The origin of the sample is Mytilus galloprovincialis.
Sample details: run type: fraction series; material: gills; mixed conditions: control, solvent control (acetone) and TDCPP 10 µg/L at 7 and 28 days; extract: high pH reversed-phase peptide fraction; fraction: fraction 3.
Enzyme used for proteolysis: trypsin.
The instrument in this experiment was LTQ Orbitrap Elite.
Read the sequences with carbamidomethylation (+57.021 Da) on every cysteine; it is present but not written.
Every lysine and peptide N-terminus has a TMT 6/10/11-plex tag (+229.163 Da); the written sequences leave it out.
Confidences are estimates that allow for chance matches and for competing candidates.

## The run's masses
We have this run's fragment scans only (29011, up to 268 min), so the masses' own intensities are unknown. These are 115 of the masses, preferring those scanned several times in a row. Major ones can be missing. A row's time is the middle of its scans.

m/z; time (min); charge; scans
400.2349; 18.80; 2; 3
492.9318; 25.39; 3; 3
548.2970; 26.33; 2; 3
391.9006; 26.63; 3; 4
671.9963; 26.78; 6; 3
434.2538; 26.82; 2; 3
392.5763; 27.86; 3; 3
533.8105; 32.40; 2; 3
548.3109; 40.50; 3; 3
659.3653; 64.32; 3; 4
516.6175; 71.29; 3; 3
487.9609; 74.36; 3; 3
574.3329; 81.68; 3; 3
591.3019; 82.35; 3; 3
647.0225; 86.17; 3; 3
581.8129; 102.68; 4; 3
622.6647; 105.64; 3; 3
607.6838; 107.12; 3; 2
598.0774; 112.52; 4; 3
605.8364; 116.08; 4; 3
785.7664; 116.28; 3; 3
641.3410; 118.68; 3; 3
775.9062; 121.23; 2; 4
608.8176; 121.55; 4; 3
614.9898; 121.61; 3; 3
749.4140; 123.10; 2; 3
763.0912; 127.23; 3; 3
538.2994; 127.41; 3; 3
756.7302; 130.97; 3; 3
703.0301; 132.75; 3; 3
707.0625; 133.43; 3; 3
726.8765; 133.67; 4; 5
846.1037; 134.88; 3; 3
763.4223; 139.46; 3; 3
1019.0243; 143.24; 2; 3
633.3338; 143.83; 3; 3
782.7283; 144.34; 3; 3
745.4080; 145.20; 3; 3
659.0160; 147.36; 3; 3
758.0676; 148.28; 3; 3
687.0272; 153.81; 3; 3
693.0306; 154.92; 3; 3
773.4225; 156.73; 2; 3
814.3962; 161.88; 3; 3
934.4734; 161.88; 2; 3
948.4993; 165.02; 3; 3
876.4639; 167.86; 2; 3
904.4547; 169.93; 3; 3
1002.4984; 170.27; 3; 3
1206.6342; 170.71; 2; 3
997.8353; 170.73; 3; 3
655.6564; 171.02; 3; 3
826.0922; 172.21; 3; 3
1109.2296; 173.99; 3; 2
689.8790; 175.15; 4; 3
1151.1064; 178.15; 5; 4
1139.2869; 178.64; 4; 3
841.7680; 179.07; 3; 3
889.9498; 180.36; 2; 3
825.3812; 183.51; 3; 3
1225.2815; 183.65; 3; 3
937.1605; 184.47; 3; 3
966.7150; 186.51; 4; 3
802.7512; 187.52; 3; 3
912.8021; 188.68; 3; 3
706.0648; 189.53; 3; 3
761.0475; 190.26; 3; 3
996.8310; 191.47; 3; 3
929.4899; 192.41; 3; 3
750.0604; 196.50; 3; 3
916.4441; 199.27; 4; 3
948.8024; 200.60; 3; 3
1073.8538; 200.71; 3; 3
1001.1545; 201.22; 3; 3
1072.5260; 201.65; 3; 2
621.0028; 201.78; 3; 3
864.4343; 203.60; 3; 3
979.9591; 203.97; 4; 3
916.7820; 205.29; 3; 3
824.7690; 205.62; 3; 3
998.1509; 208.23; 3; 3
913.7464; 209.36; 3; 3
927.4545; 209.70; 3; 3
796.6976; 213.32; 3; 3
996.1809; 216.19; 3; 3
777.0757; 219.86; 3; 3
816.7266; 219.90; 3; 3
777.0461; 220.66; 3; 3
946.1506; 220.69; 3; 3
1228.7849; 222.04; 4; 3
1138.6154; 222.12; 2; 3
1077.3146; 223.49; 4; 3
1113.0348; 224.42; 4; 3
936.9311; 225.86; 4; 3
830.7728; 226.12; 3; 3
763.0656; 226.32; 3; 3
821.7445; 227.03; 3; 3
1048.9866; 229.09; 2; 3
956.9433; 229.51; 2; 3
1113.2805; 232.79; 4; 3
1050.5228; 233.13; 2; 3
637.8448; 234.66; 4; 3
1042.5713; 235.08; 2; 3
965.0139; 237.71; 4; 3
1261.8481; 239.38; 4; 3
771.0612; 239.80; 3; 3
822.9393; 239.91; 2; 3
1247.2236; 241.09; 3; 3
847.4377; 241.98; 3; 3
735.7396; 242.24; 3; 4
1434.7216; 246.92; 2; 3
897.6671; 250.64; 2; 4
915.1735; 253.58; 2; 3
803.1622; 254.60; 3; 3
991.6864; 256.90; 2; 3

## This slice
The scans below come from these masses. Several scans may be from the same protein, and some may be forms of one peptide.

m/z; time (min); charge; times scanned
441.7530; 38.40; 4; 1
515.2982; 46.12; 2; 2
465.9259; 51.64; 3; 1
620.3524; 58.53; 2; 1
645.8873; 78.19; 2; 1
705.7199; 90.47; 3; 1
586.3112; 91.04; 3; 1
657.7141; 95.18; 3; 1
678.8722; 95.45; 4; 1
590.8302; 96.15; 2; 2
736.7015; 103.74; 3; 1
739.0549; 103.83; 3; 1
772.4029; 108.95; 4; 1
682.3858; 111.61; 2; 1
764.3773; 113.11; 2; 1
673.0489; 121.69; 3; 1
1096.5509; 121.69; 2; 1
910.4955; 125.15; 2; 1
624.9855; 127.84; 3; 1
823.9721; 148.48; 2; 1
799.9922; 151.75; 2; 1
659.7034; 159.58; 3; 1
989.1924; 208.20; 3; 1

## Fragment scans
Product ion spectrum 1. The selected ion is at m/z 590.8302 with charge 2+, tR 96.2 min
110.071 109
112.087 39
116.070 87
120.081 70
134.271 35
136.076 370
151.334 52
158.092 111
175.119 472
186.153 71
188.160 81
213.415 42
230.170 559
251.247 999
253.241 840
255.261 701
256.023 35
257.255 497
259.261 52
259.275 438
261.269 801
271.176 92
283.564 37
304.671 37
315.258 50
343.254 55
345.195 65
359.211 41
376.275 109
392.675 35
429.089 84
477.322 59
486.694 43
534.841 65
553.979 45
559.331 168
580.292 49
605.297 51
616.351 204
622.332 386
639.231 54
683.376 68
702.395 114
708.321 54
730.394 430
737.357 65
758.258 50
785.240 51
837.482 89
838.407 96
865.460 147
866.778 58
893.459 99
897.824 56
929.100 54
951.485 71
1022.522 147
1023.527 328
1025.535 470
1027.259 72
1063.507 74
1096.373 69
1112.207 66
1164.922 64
Fragment matches: 230.170 is whole tag; 175.119 is y1; 730.394 is b5; 622.332 is y5; 136.076 is immonium Y; 616.351 is b4; 559.331 is b3; 865.460 is a6; 702.395 is a5; 158.092 is y1-NH3; 893.459 is b6; 838.407 is y7; 271.176 is y2-NH3; 737.357 is y6; 343.254 is b1; 315.258 is a1; 112.087 is immonium R-NH3
Candidate sequences:
#1 LTDGNYLR: 0.95

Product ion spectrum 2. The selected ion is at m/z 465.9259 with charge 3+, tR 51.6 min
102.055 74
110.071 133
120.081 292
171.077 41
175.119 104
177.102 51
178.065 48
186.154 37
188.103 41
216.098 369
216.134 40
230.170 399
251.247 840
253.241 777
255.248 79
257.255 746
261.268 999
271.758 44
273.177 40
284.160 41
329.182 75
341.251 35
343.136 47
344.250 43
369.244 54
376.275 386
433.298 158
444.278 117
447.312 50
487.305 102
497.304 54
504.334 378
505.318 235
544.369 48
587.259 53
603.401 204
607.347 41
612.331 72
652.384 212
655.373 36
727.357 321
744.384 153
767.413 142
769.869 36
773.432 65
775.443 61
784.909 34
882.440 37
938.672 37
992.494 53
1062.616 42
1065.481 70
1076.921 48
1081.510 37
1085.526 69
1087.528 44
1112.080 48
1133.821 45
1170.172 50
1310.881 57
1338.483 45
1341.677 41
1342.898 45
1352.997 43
Fragment matches: 230.170 is whole tag; 376.275 is y1; 727.357 is b4-NH3; 120.081 is immonium F; 505.318 is y2; 652.384 is y3; 744.384 is b4; 767.413 is y4; 487.305 is y2-H2O; 102.055 is immonium E; 612.331 is b3-NH3; 497.304 is b2-NH3; 992.494 is y6-H2O; 882.440 is y5
Candidate sequences:
#1 RQDDFEK: 0.99

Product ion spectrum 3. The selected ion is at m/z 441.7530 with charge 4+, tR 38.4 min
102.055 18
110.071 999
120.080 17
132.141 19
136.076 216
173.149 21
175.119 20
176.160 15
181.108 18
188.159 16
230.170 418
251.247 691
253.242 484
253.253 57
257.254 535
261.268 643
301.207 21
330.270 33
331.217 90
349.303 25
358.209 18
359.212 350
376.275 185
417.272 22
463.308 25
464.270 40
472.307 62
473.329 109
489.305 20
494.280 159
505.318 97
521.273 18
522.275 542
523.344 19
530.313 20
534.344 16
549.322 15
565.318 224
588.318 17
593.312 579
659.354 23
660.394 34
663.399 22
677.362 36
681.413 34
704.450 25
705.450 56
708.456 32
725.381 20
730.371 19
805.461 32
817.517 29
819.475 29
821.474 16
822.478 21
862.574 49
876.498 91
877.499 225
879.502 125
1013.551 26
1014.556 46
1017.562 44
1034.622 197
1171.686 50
Fragment matches: 110.071 is immonium H; 593.312 is b3; 522.275 is b2; 230.170 is whole tag; 359.212 is b1; 565.318 is a3; 136.076 is immonium Y; 1034.622 is y5; 376.275 is y1; 494.280 is a2; 505.318 is y2; 331.217 is a1; 1171.686 is y6; 862.574 is y3; 659.354 is int(GDKE); 530.313 is int(GDK); 489.305 is y4++; 730.371 is b4; 102.055 is immonium E
Candidate sequences:
#1 EYAHGDKEK: 0.99

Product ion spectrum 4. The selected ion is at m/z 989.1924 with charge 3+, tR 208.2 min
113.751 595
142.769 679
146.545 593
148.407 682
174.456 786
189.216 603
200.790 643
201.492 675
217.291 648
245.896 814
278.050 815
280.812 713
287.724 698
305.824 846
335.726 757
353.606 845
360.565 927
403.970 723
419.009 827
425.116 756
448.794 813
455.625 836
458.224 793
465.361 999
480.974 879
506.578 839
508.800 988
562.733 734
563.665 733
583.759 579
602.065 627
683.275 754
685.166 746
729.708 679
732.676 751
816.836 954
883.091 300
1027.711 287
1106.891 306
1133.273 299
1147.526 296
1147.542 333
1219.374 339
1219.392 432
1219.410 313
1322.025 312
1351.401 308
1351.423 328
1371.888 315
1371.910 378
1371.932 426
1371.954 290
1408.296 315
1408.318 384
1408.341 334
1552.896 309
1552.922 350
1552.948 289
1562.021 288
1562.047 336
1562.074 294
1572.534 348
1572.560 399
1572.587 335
Fragment matches: none
Candidate sequences: none found

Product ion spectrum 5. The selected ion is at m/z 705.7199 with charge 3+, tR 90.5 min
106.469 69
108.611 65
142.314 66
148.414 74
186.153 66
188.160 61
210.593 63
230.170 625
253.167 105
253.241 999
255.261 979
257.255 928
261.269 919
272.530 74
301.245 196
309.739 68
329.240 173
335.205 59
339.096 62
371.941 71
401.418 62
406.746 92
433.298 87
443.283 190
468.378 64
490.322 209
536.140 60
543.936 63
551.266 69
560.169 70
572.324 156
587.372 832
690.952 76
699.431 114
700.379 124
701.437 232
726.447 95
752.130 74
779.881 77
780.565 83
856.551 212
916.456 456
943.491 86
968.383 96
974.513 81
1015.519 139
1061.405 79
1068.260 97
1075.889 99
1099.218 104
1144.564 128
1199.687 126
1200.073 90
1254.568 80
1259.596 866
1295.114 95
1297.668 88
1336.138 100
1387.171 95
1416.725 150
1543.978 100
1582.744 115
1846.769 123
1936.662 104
Fragment matches: 1259.596 is b9; 587.372 is y4; 230.170 is whole tag; 916.456 is b6; 856.551 is y6; 490.322 is y3; 301.245 is a1; 443.283 is b2; 329.240 is b1; 572.324 is b3; 1015.519 is b7; 1144.564 is b8; 1199.687 is y9; 700.379 is b4; 726.447 is y5-NH3; 433.298 is y2
Candidate sequences:
#1 VNEQTDVEDIRPGGK: 0.99

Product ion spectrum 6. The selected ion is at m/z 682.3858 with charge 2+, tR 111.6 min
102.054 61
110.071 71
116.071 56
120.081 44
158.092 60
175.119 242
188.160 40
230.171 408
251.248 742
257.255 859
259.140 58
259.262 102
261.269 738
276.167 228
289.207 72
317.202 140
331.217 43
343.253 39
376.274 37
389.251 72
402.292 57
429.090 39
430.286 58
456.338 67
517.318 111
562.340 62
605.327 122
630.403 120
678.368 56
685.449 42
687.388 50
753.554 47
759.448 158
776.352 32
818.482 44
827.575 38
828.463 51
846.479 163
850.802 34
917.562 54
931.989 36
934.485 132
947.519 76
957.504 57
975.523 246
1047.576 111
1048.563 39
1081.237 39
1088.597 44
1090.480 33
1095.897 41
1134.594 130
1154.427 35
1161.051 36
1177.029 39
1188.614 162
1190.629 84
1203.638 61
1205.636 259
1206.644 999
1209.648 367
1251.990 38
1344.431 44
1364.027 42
Fragment matches: 230.171 is whole tag; 975.523 is b7; 175.119 is y1; 276.167 is y2; 846.479 is b6; 759.448 is b5; 317.202 is b1; 934.485 is y8; 605.327 is y5; 630.403 is b4; 517.318 is b3; 1047.576 is y9; 389.251 is y3; 289.207 is a1; 102.054 is immonium E; 158.092 is y1-NH3; 430.286 is b2; 259.140 is y2-NH3; 957.504 is b7-H2O; 402.292 is a2; 828.463 is b6-H2O; 1088.597 is b8; 818.482 is a6
Candidate sequences:
#1 SISLESEITR: 0.99

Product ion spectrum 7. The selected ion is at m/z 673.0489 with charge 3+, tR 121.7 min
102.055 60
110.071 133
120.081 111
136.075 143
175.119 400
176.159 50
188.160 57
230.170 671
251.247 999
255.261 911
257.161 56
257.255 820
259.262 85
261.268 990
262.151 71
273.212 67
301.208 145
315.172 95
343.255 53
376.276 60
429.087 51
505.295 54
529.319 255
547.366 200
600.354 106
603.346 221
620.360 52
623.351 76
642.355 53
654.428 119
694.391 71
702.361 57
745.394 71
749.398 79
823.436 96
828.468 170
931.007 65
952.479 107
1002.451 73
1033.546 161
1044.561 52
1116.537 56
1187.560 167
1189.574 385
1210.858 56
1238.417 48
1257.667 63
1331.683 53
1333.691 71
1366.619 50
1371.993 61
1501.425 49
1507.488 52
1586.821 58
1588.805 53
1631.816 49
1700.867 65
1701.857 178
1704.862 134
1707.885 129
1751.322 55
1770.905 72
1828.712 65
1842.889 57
Fragment matches: 230.170 is whole tag; 175.119 is y1; 529.319 is b3; 603.346 is y5; 828.468 is b6; 301.208 is b1; 600.354 is b4; 273.212 is a1; 102.055 is immonium E; 1586.821 is y12-NH3; 257.161 is y2-NH3
Candidate sequences:
#1 ALDALDKNDISEVR: 0.90

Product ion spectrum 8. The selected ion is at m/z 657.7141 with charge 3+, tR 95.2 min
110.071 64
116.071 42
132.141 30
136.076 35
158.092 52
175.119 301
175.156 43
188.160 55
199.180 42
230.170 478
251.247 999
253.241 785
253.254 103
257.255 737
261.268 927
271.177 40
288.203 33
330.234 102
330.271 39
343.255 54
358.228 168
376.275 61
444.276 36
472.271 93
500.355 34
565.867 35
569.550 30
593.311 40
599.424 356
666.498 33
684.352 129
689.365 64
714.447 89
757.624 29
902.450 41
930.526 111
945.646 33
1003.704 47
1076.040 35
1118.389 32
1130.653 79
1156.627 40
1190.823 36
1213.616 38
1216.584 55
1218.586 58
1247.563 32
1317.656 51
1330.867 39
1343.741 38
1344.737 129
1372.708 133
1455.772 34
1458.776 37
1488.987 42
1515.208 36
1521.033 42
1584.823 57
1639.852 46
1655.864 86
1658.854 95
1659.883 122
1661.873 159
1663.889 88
Fragment matches: 230.170 is whole tag; 599.424 is y5; 175.119 is y1; 358.228 is b1; 1372.708 is b8; 684.352 is b4; 930.526 is y8; 330.234 is a1; 472.271 is b2; 714.447 is y6; 689.365 is int(DKSE); 158.092 is y1-NH3; 271.177 is y2-NH3; 444.276 is a2; 500.355 is y4; 288.203 is y2
Candidate sequences:
#1 QNPDKSEDVVLIR: 0.99

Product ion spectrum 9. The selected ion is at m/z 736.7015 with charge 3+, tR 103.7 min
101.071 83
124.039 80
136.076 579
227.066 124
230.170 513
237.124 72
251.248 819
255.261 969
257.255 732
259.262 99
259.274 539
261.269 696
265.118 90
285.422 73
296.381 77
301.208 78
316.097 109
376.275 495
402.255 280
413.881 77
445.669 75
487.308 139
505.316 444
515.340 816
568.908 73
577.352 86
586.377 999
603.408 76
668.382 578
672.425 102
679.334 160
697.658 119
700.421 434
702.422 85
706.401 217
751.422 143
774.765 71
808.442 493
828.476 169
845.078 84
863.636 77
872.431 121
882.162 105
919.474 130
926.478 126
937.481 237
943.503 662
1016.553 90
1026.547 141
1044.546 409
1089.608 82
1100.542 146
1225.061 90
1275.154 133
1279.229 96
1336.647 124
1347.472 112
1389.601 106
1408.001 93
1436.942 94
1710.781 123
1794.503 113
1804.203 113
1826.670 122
Fragment matches: 586.377 is b4; 515.340 is b3; 943.503 is b7; 136.076 is immonium Y; 668.382 is y3; 230.170 is whole tag; 376.275 is y1; 808.442 is y5-CH4SO; 505.316 is y2; 700.421 is b5; 1044.546 is b8; 402.255 is b2; 937.481 is y6-CH4SO; 828.476 is b6; 1100.542 is y7-CH4SO; 751.422 is y4-CH4SO; 1026.547 is b8-H2O; 487.308 is y2-H2O; 926.478 is b7-NH3; 1336.647 is b10; 872.431 is y5; 672.425 is a5; 265.118 is int(TY); 1016.553 is a8; 101.071 is immonium Q; 301.208 is b1; 237.124 is int(TY-CO)
Candidate sequences:
#1 ATLANQDTYEGM[Oxidation]YEK: 0.99

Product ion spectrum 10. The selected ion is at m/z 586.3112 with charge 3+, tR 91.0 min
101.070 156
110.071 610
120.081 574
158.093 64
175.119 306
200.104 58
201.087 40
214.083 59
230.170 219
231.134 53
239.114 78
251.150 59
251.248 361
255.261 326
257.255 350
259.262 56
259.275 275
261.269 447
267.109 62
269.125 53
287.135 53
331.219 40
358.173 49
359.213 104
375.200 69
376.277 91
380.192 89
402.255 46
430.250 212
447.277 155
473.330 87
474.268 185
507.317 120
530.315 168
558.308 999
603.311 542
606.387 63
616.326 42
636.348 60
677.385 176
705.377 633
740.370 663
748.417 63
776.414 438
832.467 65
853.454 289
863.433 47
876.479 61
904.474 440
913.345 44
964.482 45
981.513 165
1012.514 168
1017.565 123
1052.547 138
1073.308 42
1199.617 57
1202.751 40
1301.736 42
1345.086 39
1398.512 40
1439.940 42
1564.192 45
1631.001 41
Fragment matches: 558.308 is b3; 740.370 is y6; 705.377 is b4; 110.071 is immonium H; 120.081 is immonium F; 603.311 is y5; 904.474 is b6; 776.414 is b5; 175.119 is y1; 853.454 is y7; 230.170 is whole tag; 430.250 is b2; 474.268 is y4; 677.385 is a4; 530.315 is a3; 981.513 is y8; 101.070 is immonium Q; 1052.547 is y9; 1017.565 is b7; 359.213 is b1; 380.192 is int(LHE); 239.114 is int(HE-CO); 375.200 is y3; 158.093 is y1-NH3; 748.417 is a5; 267.109 is int(HE); 876.479 is a6; 251.150 is int(LH); 200.104 is int(AQ); 1199.617 is y10; 287.135 is y2-NH3; 358.173 is y3-NH3; 402.255 is a2; 964.482 is y8-NH3; 201.087 is int(AE); 331.219 is a1
Candidate sequences:
#1 EAQFAQLHEVAER: 0.99

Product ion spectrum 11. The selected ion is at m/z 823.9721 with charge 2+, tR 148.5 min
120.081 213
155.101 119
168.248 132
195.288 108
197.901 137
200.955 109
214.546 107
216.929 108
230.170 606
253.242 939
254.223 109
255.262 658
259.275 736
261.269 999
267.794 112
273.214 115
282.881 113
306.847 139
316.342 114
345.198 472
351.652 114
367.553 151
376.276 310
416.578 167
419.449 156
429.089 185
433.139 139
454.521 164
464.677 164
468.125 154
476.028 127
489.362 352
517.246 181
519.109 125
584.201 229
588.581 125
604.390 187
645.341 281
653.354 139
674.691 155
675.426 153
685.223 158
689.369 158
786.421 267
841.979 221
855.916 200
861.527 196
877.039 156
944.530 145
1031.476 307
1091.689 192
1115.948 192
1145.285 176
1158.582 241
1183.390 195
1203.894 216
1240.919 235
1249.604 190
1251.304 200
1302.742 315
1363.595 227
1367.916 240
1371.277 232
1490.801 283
Fragment matches: 230.170 is whole tag; 345.198 is b1; 489.362 is y2; 1302.742 is y11; 376.276 is y1; 786.421 is b6; 1158.582 is b10; 861.527 is y6; 604.390 is y3; 517.246 is b3; 675.426 is y4
Candidate sequences:
#1 N[Deamidated]GDGVISVADLK: 0.99

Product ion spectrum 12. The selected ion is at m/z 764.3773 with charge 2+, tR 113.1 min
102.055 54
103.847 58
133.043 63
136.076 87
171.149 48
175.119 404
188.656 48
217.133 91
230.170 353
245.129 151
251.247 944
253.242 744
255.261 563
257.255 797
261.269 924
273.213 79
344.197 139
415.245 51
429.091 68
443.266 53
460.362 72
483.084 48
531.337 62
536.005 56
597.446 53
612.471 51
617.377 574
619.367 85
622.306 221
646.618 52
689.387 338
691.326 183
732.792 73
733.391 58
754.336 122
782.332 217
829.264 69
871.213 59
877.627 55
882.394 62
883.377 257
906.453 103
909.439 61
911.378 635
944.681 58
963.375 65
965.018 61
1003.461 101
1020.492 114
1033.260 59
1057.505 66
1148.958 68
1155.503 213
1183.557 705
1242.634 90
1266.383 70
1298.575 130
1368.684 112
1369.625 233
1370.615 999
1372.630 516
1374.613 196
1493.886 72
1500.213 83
Fragment matches: 1183.557 is y9; 911.378 is b5; 617.377 is y5; 175.119 is y1; 230.170 is whole tag; 883.377 is a5; 622.306 is b3; 782.332 is b4; 1155.503 is b7; 344.197 is int(PFV); 754.336 is a4; 1020.492 is y8; 906.453 is y7; 1003.461 is y8-NH3; 136.076 is immonium Y; 133.043 is immonium C(cam); 102.055 is immonium E; 443.266 is int(PFVV)
Candidate sequences:
#1 DYNCEPFVVR: 0.99

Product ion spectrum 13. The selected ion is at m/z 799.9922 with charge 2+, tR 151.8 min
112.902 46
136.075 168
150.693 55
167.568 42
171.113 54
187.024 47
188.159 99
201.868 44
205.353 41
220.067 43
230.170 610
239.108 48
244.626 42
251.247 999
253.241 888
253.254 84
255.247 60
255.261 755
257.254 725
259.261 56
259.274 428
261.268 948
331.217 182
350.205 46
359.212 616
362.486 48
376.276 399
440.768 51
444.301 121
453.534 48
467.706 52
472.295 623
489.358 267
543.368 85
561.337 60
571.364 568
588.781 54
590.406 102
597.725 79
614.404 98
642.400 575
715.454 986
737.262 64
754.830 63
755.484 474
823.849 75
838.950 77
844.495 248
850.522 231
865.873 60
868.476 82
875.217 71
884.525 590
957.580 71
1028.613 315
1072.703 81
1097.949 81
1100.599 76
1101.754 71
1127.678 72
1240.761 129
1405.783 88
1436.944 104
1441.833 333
Fragment matches: 715.454 is y4; 472.295 is b2; 359.212 is b1; 230.170 is whole tag; 884.525 is b6; 642.400 is b4; 571.364 is b3; 755.484 is b5; 376.276 is y1; 1028.613 is y7; 489.358 is y2; 844.495 is y5; 331.217 is a1; 1240.761 is y9; 444.301 is a2; 614.404 is a4; 543.368 is a3; 1127.678 is y8; 957.580 is y6; 171.113 is int(VA)
Candidate sequences:
#1 ELVALEPELK: 0.99

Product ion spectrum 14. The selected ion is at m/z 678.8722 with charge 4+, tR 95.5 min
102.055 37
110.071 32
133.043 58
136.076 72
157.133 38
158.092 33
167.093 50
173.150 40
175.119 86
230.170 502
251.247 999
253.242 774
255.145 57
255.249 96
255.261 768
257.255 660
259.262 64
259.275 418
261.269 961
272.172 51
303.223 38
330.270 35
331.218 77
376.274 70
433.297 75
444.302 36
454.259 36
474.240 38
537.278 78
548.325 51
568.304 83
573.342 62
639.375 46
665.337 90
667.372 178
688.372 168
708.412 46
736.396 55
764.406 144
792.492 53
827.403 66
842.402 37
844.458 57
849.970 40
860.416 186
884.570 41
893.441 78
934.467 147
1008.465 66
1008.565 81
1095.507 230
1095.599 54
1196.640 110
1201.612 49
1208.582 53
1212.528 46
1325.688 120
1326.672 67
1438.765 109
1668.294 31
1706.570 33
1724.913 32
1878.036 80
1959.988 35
Fragment matches: 230.170 is whole tag; 860.416 is b6; 688.372 is b4; 1325.688 is y9; 1196.640 is y8; 1438.765 is y10; 175.119 is y1; 1008.565 is y6; 331.218 is b1; 136.076 is immonium Y; 573.342 is b3; 255.145 is y2-NH3; 1095.599 is y7; 792.492 is y4; 272.172 is y2; 303.223 is a1; 102.055 is immonium E; 842.402 is b6-H2O; 444.302 is b2; 158.092 is y1-NH3
Candidate sequences:
#1 TLEDGDGKIETSSEYKPR: 0.99

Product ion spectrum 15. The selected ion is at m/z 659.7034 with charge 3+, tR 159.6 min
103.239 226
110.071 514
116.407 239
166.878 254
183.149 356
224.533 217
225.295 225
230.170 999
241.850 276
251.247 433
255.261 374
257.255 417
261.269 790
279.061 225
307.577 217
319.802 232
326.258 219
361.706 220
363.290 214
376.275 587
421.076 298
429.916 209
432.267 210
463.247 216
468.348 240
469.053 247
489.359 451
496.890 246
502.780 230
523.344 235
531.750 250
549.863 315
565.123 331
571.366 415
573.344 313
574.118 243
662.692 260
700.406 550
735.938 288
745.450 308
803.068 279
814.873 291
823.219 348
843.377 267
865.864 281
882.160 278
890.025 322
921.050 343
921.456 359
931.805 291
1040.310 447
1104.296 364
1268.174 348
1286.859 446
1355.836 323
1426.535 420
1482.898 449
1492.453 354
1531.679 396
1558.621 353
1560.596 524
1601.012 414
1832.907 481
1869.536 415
Fragment matches: none
Candidate sequences: no reliable match

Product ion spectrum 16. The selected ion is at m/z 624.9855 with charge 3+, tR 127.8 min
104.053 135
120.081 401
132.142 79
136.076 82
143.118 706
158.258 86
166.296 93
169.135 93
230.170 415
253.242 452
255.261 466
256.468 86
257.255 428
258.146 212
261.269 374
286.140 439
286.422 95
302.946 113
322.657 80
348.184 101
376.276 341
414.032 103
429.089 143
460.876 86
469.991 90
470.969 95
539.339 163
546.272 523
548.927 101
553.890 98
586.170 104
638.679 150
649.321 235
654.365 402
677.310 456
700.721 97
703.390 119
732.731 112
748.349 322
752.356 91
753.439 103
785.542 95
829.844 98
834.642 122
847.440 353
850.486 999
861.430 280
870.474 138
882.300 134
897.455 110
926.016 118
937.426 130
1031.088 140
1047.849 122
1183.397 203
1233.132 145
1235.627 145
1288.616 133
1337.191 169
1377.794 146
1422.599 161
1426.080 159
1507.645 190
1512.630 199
Fragment matches: 546.272 is b3; 677.310 is b4; 230.170 is whole tag; 120.081 is immonium F; 847.440 is y6-H2O; 376.276 is y1; 748.349 is b5; 861.430 is b6; 649.321 is a4; 104.053 is immonium M
Candidate sequences:
#1 DSNMALFGSDTEK: 0.90

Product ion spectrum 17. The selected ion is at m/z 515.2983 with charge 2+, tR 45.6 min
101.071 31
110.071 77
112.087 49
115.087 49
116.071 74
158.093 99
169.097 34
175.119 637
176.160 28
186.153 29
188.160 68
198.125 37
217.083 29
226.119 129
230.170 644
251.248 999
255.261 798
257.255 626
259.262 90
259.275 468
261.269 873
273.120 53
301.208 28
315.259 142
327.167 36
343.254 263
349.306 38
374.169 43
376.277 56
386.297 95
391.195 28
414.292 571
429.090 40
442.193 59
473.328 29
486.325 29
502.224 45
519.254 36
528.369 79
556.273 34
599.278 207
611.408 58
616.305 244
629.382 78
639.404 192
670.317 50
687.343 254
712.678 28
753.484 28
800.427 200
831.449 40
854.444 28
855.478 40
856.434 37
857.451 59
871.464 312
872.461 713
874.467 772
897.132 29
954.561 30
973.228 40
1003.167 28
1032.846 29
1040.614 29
Fragment matches: 230.170 is whole tag; 175.119 is y1; 414.292 is b2; 343.254 is b1; 687.343 is y6; 616.305 is y5; 599.278 is y5-NH3; 639.404 is b4; 315.259 is a1; 158.093 is y1-NH3; 386.297 is a2; 442.193 is int(PQTD); 611.408 is a4; 273.120 is y2-NH3; 670.317 is y6-NH3; 112.087 is immonium R-NH3; 502.224 is y4-NH3; 374.169 is y3-NH3; 855.478 is b6; 327.167 is int(PQT); 519.254 is y4; 101.071 is immonium Q; 391.195 is y3
Candidate sequences:
#1 LAPQTDR: 0.99

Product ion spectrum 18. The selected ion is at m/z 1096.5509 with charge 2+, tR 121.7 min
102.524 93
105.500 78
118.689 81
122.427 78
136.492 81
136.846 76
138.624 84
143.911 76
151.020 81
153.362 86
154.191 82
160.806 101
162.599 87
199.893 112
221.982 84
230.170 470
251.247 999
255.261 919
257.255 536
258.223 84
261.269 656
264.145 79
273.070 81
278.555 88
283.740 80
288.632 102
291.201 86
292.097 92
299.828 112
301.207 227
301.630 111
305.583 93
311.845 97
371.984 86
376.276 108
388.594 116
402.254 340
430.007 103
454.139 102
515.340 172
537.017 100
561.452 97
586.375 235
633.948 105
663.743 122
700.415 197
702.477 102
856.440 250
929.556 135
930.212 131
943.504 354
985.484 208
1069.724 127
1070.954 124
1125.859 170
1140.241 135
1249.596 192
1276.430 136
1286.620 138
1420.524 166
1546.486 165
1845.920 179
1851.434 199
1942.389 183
Relative to scan 9, the neutral mass is about 16.00 Da lighter. Recurring here: scan 9's b1, b2, b3, b4, b5, b7 and y1. Moved by the same mass: that scan's y5 to 856.440.
Fragment matches: 230.170 is whole tag; 943.504 is b7; 402.254 is b2; 856.440 is y5; 586.375 is b4; 301.207 is b1; 985.484 is y6; 700.415 is b5; 1249.596 is y8; 515.340 is b3; 376.276 is y1
Candidate sequences:
#1 ATLANQDTYEGMYEK: 0.99

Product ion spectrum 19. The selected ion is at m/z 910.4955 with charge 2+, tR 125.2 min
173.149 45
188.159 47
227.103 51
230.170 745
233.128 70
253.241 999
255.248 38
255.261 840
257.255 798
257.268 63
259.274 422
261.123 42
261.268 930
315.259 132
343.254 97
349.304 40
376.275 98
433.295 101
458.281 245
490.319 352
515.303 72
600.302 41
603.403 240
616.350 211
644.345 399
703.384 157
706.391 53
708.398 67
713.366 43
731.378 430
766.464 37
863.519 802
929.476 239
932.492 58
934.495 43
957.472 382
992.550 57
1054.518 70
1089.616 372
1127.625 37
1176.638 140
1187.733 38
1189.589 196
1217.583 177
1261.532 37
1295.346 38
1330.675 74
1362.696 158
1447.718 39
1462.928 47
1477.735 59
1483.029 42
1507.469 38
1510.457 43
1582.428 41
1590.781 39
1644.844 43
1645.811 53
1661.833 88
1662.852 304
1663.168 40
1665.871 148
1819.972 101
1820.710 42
Fragment matches: 863.519 is y6; 230.170 is whole tag; 731.378 is b5; 644.345 is b4; 957.472 is b7; 1089.616 is y8; 490.319 is y3; 458.281 is b2; 603.403 is y4; 929.476 is a7; 616.350 is a4; 1189.589 is a9; 1217.583 is b9; 1362.696 is y11; 703.384 is a5; 1176.638 is y9; 315.259 is a1; 433.295 is y2; 1819.972 is parent; 376.275 is y1; 343.254 is b1; 1330.675 is b10; 515.303 is b3; 1054.518 is b8; 1477.735 is y12; 992.550 is y7; 713.366 is b5-H2O; 600.302 is int(PEPYL); 766.464 is y5
Candidate sequences:
#1 IDGESPEPYLGGK: 0.99

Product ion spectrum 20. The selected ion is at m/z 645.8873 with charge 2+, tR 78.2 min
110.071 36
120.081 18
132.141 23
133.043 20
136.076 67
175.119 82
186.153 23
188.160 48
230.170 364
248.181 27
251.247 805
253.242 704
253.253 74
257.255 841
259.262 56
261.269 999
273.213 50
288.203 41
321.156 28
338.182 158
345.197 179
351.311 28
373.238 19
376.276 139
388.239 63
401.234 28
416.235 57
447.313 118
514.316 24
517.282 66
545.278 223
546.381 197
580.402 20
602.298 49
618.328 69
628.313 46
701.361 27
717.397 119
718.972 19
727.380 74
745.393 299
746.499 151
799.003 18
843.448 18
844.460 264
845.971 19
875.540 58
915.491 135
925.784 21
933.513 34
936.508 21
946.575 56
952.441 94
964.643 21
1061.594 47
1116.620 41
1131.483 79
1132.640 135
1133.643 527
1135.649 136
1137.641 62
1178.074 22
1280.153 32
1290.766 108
Fragment matches: 230.170 is whole tag; 745.393 is b5; 844.460 is b6; 545.278 is b3; 546.381 is y3; 345.197 is b1; 746.499 is y5; 376.276 is y1; 915.491 is b7; 717.397 is a5; 447.313 is y2; 1290.766 is parent; 727.380 is b5-H2O; 517.282 is a3; 388.239 is a2; 875.540 is y6; 416.235 is b2; 946.575 is y7; 628.313 is b4-H2O
Candidate sequences:
#1 DAETVVAK: 0.99

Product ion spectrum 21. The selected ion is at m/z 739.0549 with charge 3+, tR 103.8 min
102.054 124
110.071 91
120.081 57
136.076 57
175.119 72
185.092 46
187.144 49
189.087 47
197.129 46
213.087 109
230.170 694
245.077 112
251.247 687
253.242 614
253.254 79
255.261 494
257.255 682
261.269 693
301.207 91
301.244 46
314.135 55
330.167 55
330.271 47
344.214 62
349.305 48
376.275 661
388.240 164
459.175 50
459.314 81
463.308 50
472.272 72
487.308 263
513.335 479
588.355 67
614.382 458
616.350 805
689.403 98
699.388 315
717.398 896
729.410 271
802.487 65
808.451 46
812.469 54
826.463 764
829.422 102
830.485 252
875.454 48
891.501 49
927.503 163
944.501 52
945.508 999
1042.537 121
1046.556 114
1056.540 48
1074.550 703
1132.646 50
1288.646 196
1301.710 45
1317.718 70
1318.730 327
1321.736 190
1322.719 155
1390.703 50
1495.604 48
Fragment matches: 945.508 is b7; 717.398 is b5; 616.350 is b4; 826.463 is y5; 1074.550 is b8; 230.170 is whole tag; 376.275 is y1; 513.335 is y2; 614.382 is y3; 699.388 is b5-H2O; 729.410 is y4; 487.308 is b3; 830.485 is b6; 1288.646 is b10; 388.240 is b2; 927.503 is y6; 102.054 is immonium E; 1042.537 is y7; 1046.556 is a8; 245.077 is int(DE); 213.087 is int(PD); 689.403 is a5; 301.207 is b1; 110.071 is immonium H; 459.314 is a3; 588.355 is a4; 802.487 is a6; 314.135 is int(DTP); 330.167 is int(VET); 812.469 is b6-H2O; 459.175 is int(DEVD); 1056.540 is b8-H2O; 185.092 is int(PD-CO); 808.451 is y5-H2O
Candidate sequences:
#1 ASVETLDEVDTPDTHK: 0.99

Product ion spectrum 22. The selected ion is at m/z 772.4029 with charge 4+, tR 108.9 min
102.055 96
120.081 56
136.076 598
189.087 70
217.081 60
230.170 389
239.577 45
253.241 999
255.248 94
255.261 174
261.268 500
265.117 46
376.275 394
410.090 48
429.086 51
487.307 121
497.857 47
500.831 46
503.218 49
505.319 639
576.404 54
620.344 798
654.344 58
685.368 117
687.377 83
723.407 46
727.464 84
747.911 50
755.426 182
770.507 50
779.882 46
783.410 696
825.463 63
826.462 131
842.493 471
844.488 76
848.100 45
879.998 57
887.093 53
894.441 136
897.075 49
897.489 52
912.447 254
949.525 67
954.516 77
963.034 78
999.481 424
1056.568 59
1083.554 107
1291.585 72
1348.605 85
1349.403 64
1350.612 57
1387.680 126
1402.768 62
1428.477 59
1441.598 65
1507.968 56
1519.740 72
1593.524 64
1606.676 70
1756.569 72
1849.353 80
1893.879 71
Fragment matches: 620.344 is y3; 783.410 is y4; 505.319 is y2; 136.076 is immonium Y; 842.493 is b5; 999.481 is y6; 376.275 is y1; 230.170 is whole tag; 912.447 is y5; 755.426 is int(PNKAD); 894.441 is y5-H2O; 826.462 is int(PNKADA); 487.307 is y2-H2O; 102.055 is immonium E; 1348.605 is y9; 727.464 is b4; 963.034 is b14++; 954.516 is b14-NH3++; 1291.585 is y8; 189.087 is int(SE-CO); 825.463 is b5-NH3; 217.081 is int(SE)
Candidate sequences:
#1 LIRDDPNKADAAGEYSEYDEK: 0.99

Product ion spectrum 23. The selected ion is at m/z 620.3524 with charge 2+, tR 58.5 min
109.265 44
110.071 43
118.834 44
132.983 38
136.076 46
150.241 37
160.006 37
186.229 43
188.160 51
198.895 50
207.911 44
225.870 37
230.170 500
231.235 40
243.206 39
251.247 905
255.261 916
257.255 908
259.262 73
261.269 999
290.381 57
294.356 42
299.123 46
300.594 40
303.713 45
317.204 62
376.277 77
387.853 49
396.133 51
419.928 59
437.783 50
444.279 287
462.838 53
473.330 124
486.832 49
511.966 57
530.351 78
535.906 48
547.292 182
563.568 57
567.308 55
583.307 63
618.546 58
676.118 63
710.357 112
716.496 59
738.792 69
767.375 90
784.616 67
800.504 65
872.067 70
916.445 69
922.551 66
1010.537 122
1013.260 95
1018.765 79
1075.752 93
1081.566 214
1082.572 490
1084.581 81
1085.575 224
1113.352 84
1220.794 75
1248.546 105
Fragment matches: 230.170 is whole tag; 547.292 is b3; 473.330 is y2; 710.357 is b4; 767.375 is b5; 530.351 is y3; 376.277 is y1; 317.204 is b1; 136.076 is immonium Y
Candidate sequences:
#1 STEYGPK: 0.90

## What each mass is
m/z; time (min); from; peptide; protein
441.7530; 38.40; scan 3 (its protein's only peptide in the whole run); EYAHGDKEK; Transmembrane 9 superfamily member (A0A8B6CSF5) (rests on one peptide)
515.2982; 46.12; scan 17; LAPQTDR; Uncharacterized protein (A0A8B6G177)
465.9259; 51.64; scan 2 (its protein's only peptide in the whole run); RQDDFEK; PH domain-containing protein (A0A8B6EVN7) (rests on one peptide)
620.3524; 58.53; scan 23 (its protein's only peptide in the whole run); STEYGPK; Uncharacterized protein (A0A8B6FRJ0) (rests on one peptide)
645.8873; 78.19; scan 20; DAETVVAK; Fibroblast growth factor receptor 3 (A0A8B6FU67)
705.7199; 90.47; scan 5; VNEQTDVEDIRPGGK; Uncharacterized protein (A0A8B6DM52)
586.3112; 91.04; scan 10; EAQFAQLHEVAER; Dynein heavy chain, axonemal (A0A8B6E1I1)
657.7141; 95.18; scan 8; QNPDKSEDVVLIR; Dynein heavy chain, axonemal (A0A8B6E1I1)
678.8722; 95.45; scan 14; TLEDGDGKIETSSEYKPR; Uncharacterized protein (A0A8B6G177)
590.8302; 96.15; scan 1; LTDGNYLR; Dynein heavy chain, axonemal (A0A8B6E1I1)
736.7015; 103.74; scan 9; ATLANQDTYEGM[Oxidation]YEK; Radial spoke head 1 homolog (A0A8B6D4J4)
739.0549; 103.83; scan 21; ASVETLDEVDTPDTHK; Actin-modulator (A0A8B6E885)
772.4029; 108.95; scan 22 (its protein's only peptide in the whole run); LIRDDPNKADAAGEYSEYDEK; Caspase-3 (A0A8B6H6P4) (rests on one peptide)
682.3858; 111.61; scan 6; SISLESEITR; Fibroblast growth factor receptor 3 (A0A8B6FU67)
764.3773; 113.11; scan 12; DYNCEPFVVR; Uncharacterized protein (A0A8B6DTP8)
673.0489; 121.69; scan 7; ALDALDKNDISEVR; Dynein heavy chain, axonemal (A0A8B6E1I1)
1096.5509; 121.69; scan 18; ATLANQDTYEGMYEK; Radial spoke head 1 homolog (A0A8B6D4J4)
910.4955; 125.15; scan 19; IDGESPEPYLGGK; Uncharacterized protein (A0A8B6DM52)
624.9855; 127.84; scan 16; DSNMALFGSDTEK; Actin-modulator (A0A8B6E885)
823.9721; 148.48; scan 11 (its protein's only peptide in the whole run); N[Deamidated]GDGVISVADLK; EF-hand domain-containing protein (A0A8B6ELY9) (rests on one peptide)
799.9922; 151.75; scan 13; ELVALEPELK; Dynein heavy chain, axonemal (A0A8B6E1I1)
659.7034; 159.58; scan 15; unassigned; -
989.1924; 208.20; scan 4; unassigned; -

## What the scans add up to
- Scans 1, 7, 8, 10 and 13: 5 peptides of Dynein heavy chain, axonemal (MGAL_10B071738, A0A8B6E1I1). These scans cover residues 364-376, 1692-1704, 2719-2728, 2793-2806 and 3110-3117 of its 4170 residues.
- Scans 5 and 19: 2 peptides of Uncharacterized protein (MGAL_10B029100, A0A8B6DM52). These scans cover residues 212-226 and 270-282 of its 1165 residues.
- Scans 6 and 20: 2 peptides of Fibroblast growth factor receptor 3 (MGAL_10B028953, A0A8B6FU67). These scans cover residues 802-811 and 828-835 of its 1087 residues.
- Scans 14 and 17: 2 peptides of Uncharacterized protein (MGAL_10B033650, A0A8B6G177). These scans cover residues 254-260 and 337-354 of its 421 residues.
- Scans 16 and 21: 2 peptides of Actin-modulator (MGAL_10B092197A, A0A8B6E885). These scans cover residues 14-26 and 235-250 of its 368 residues.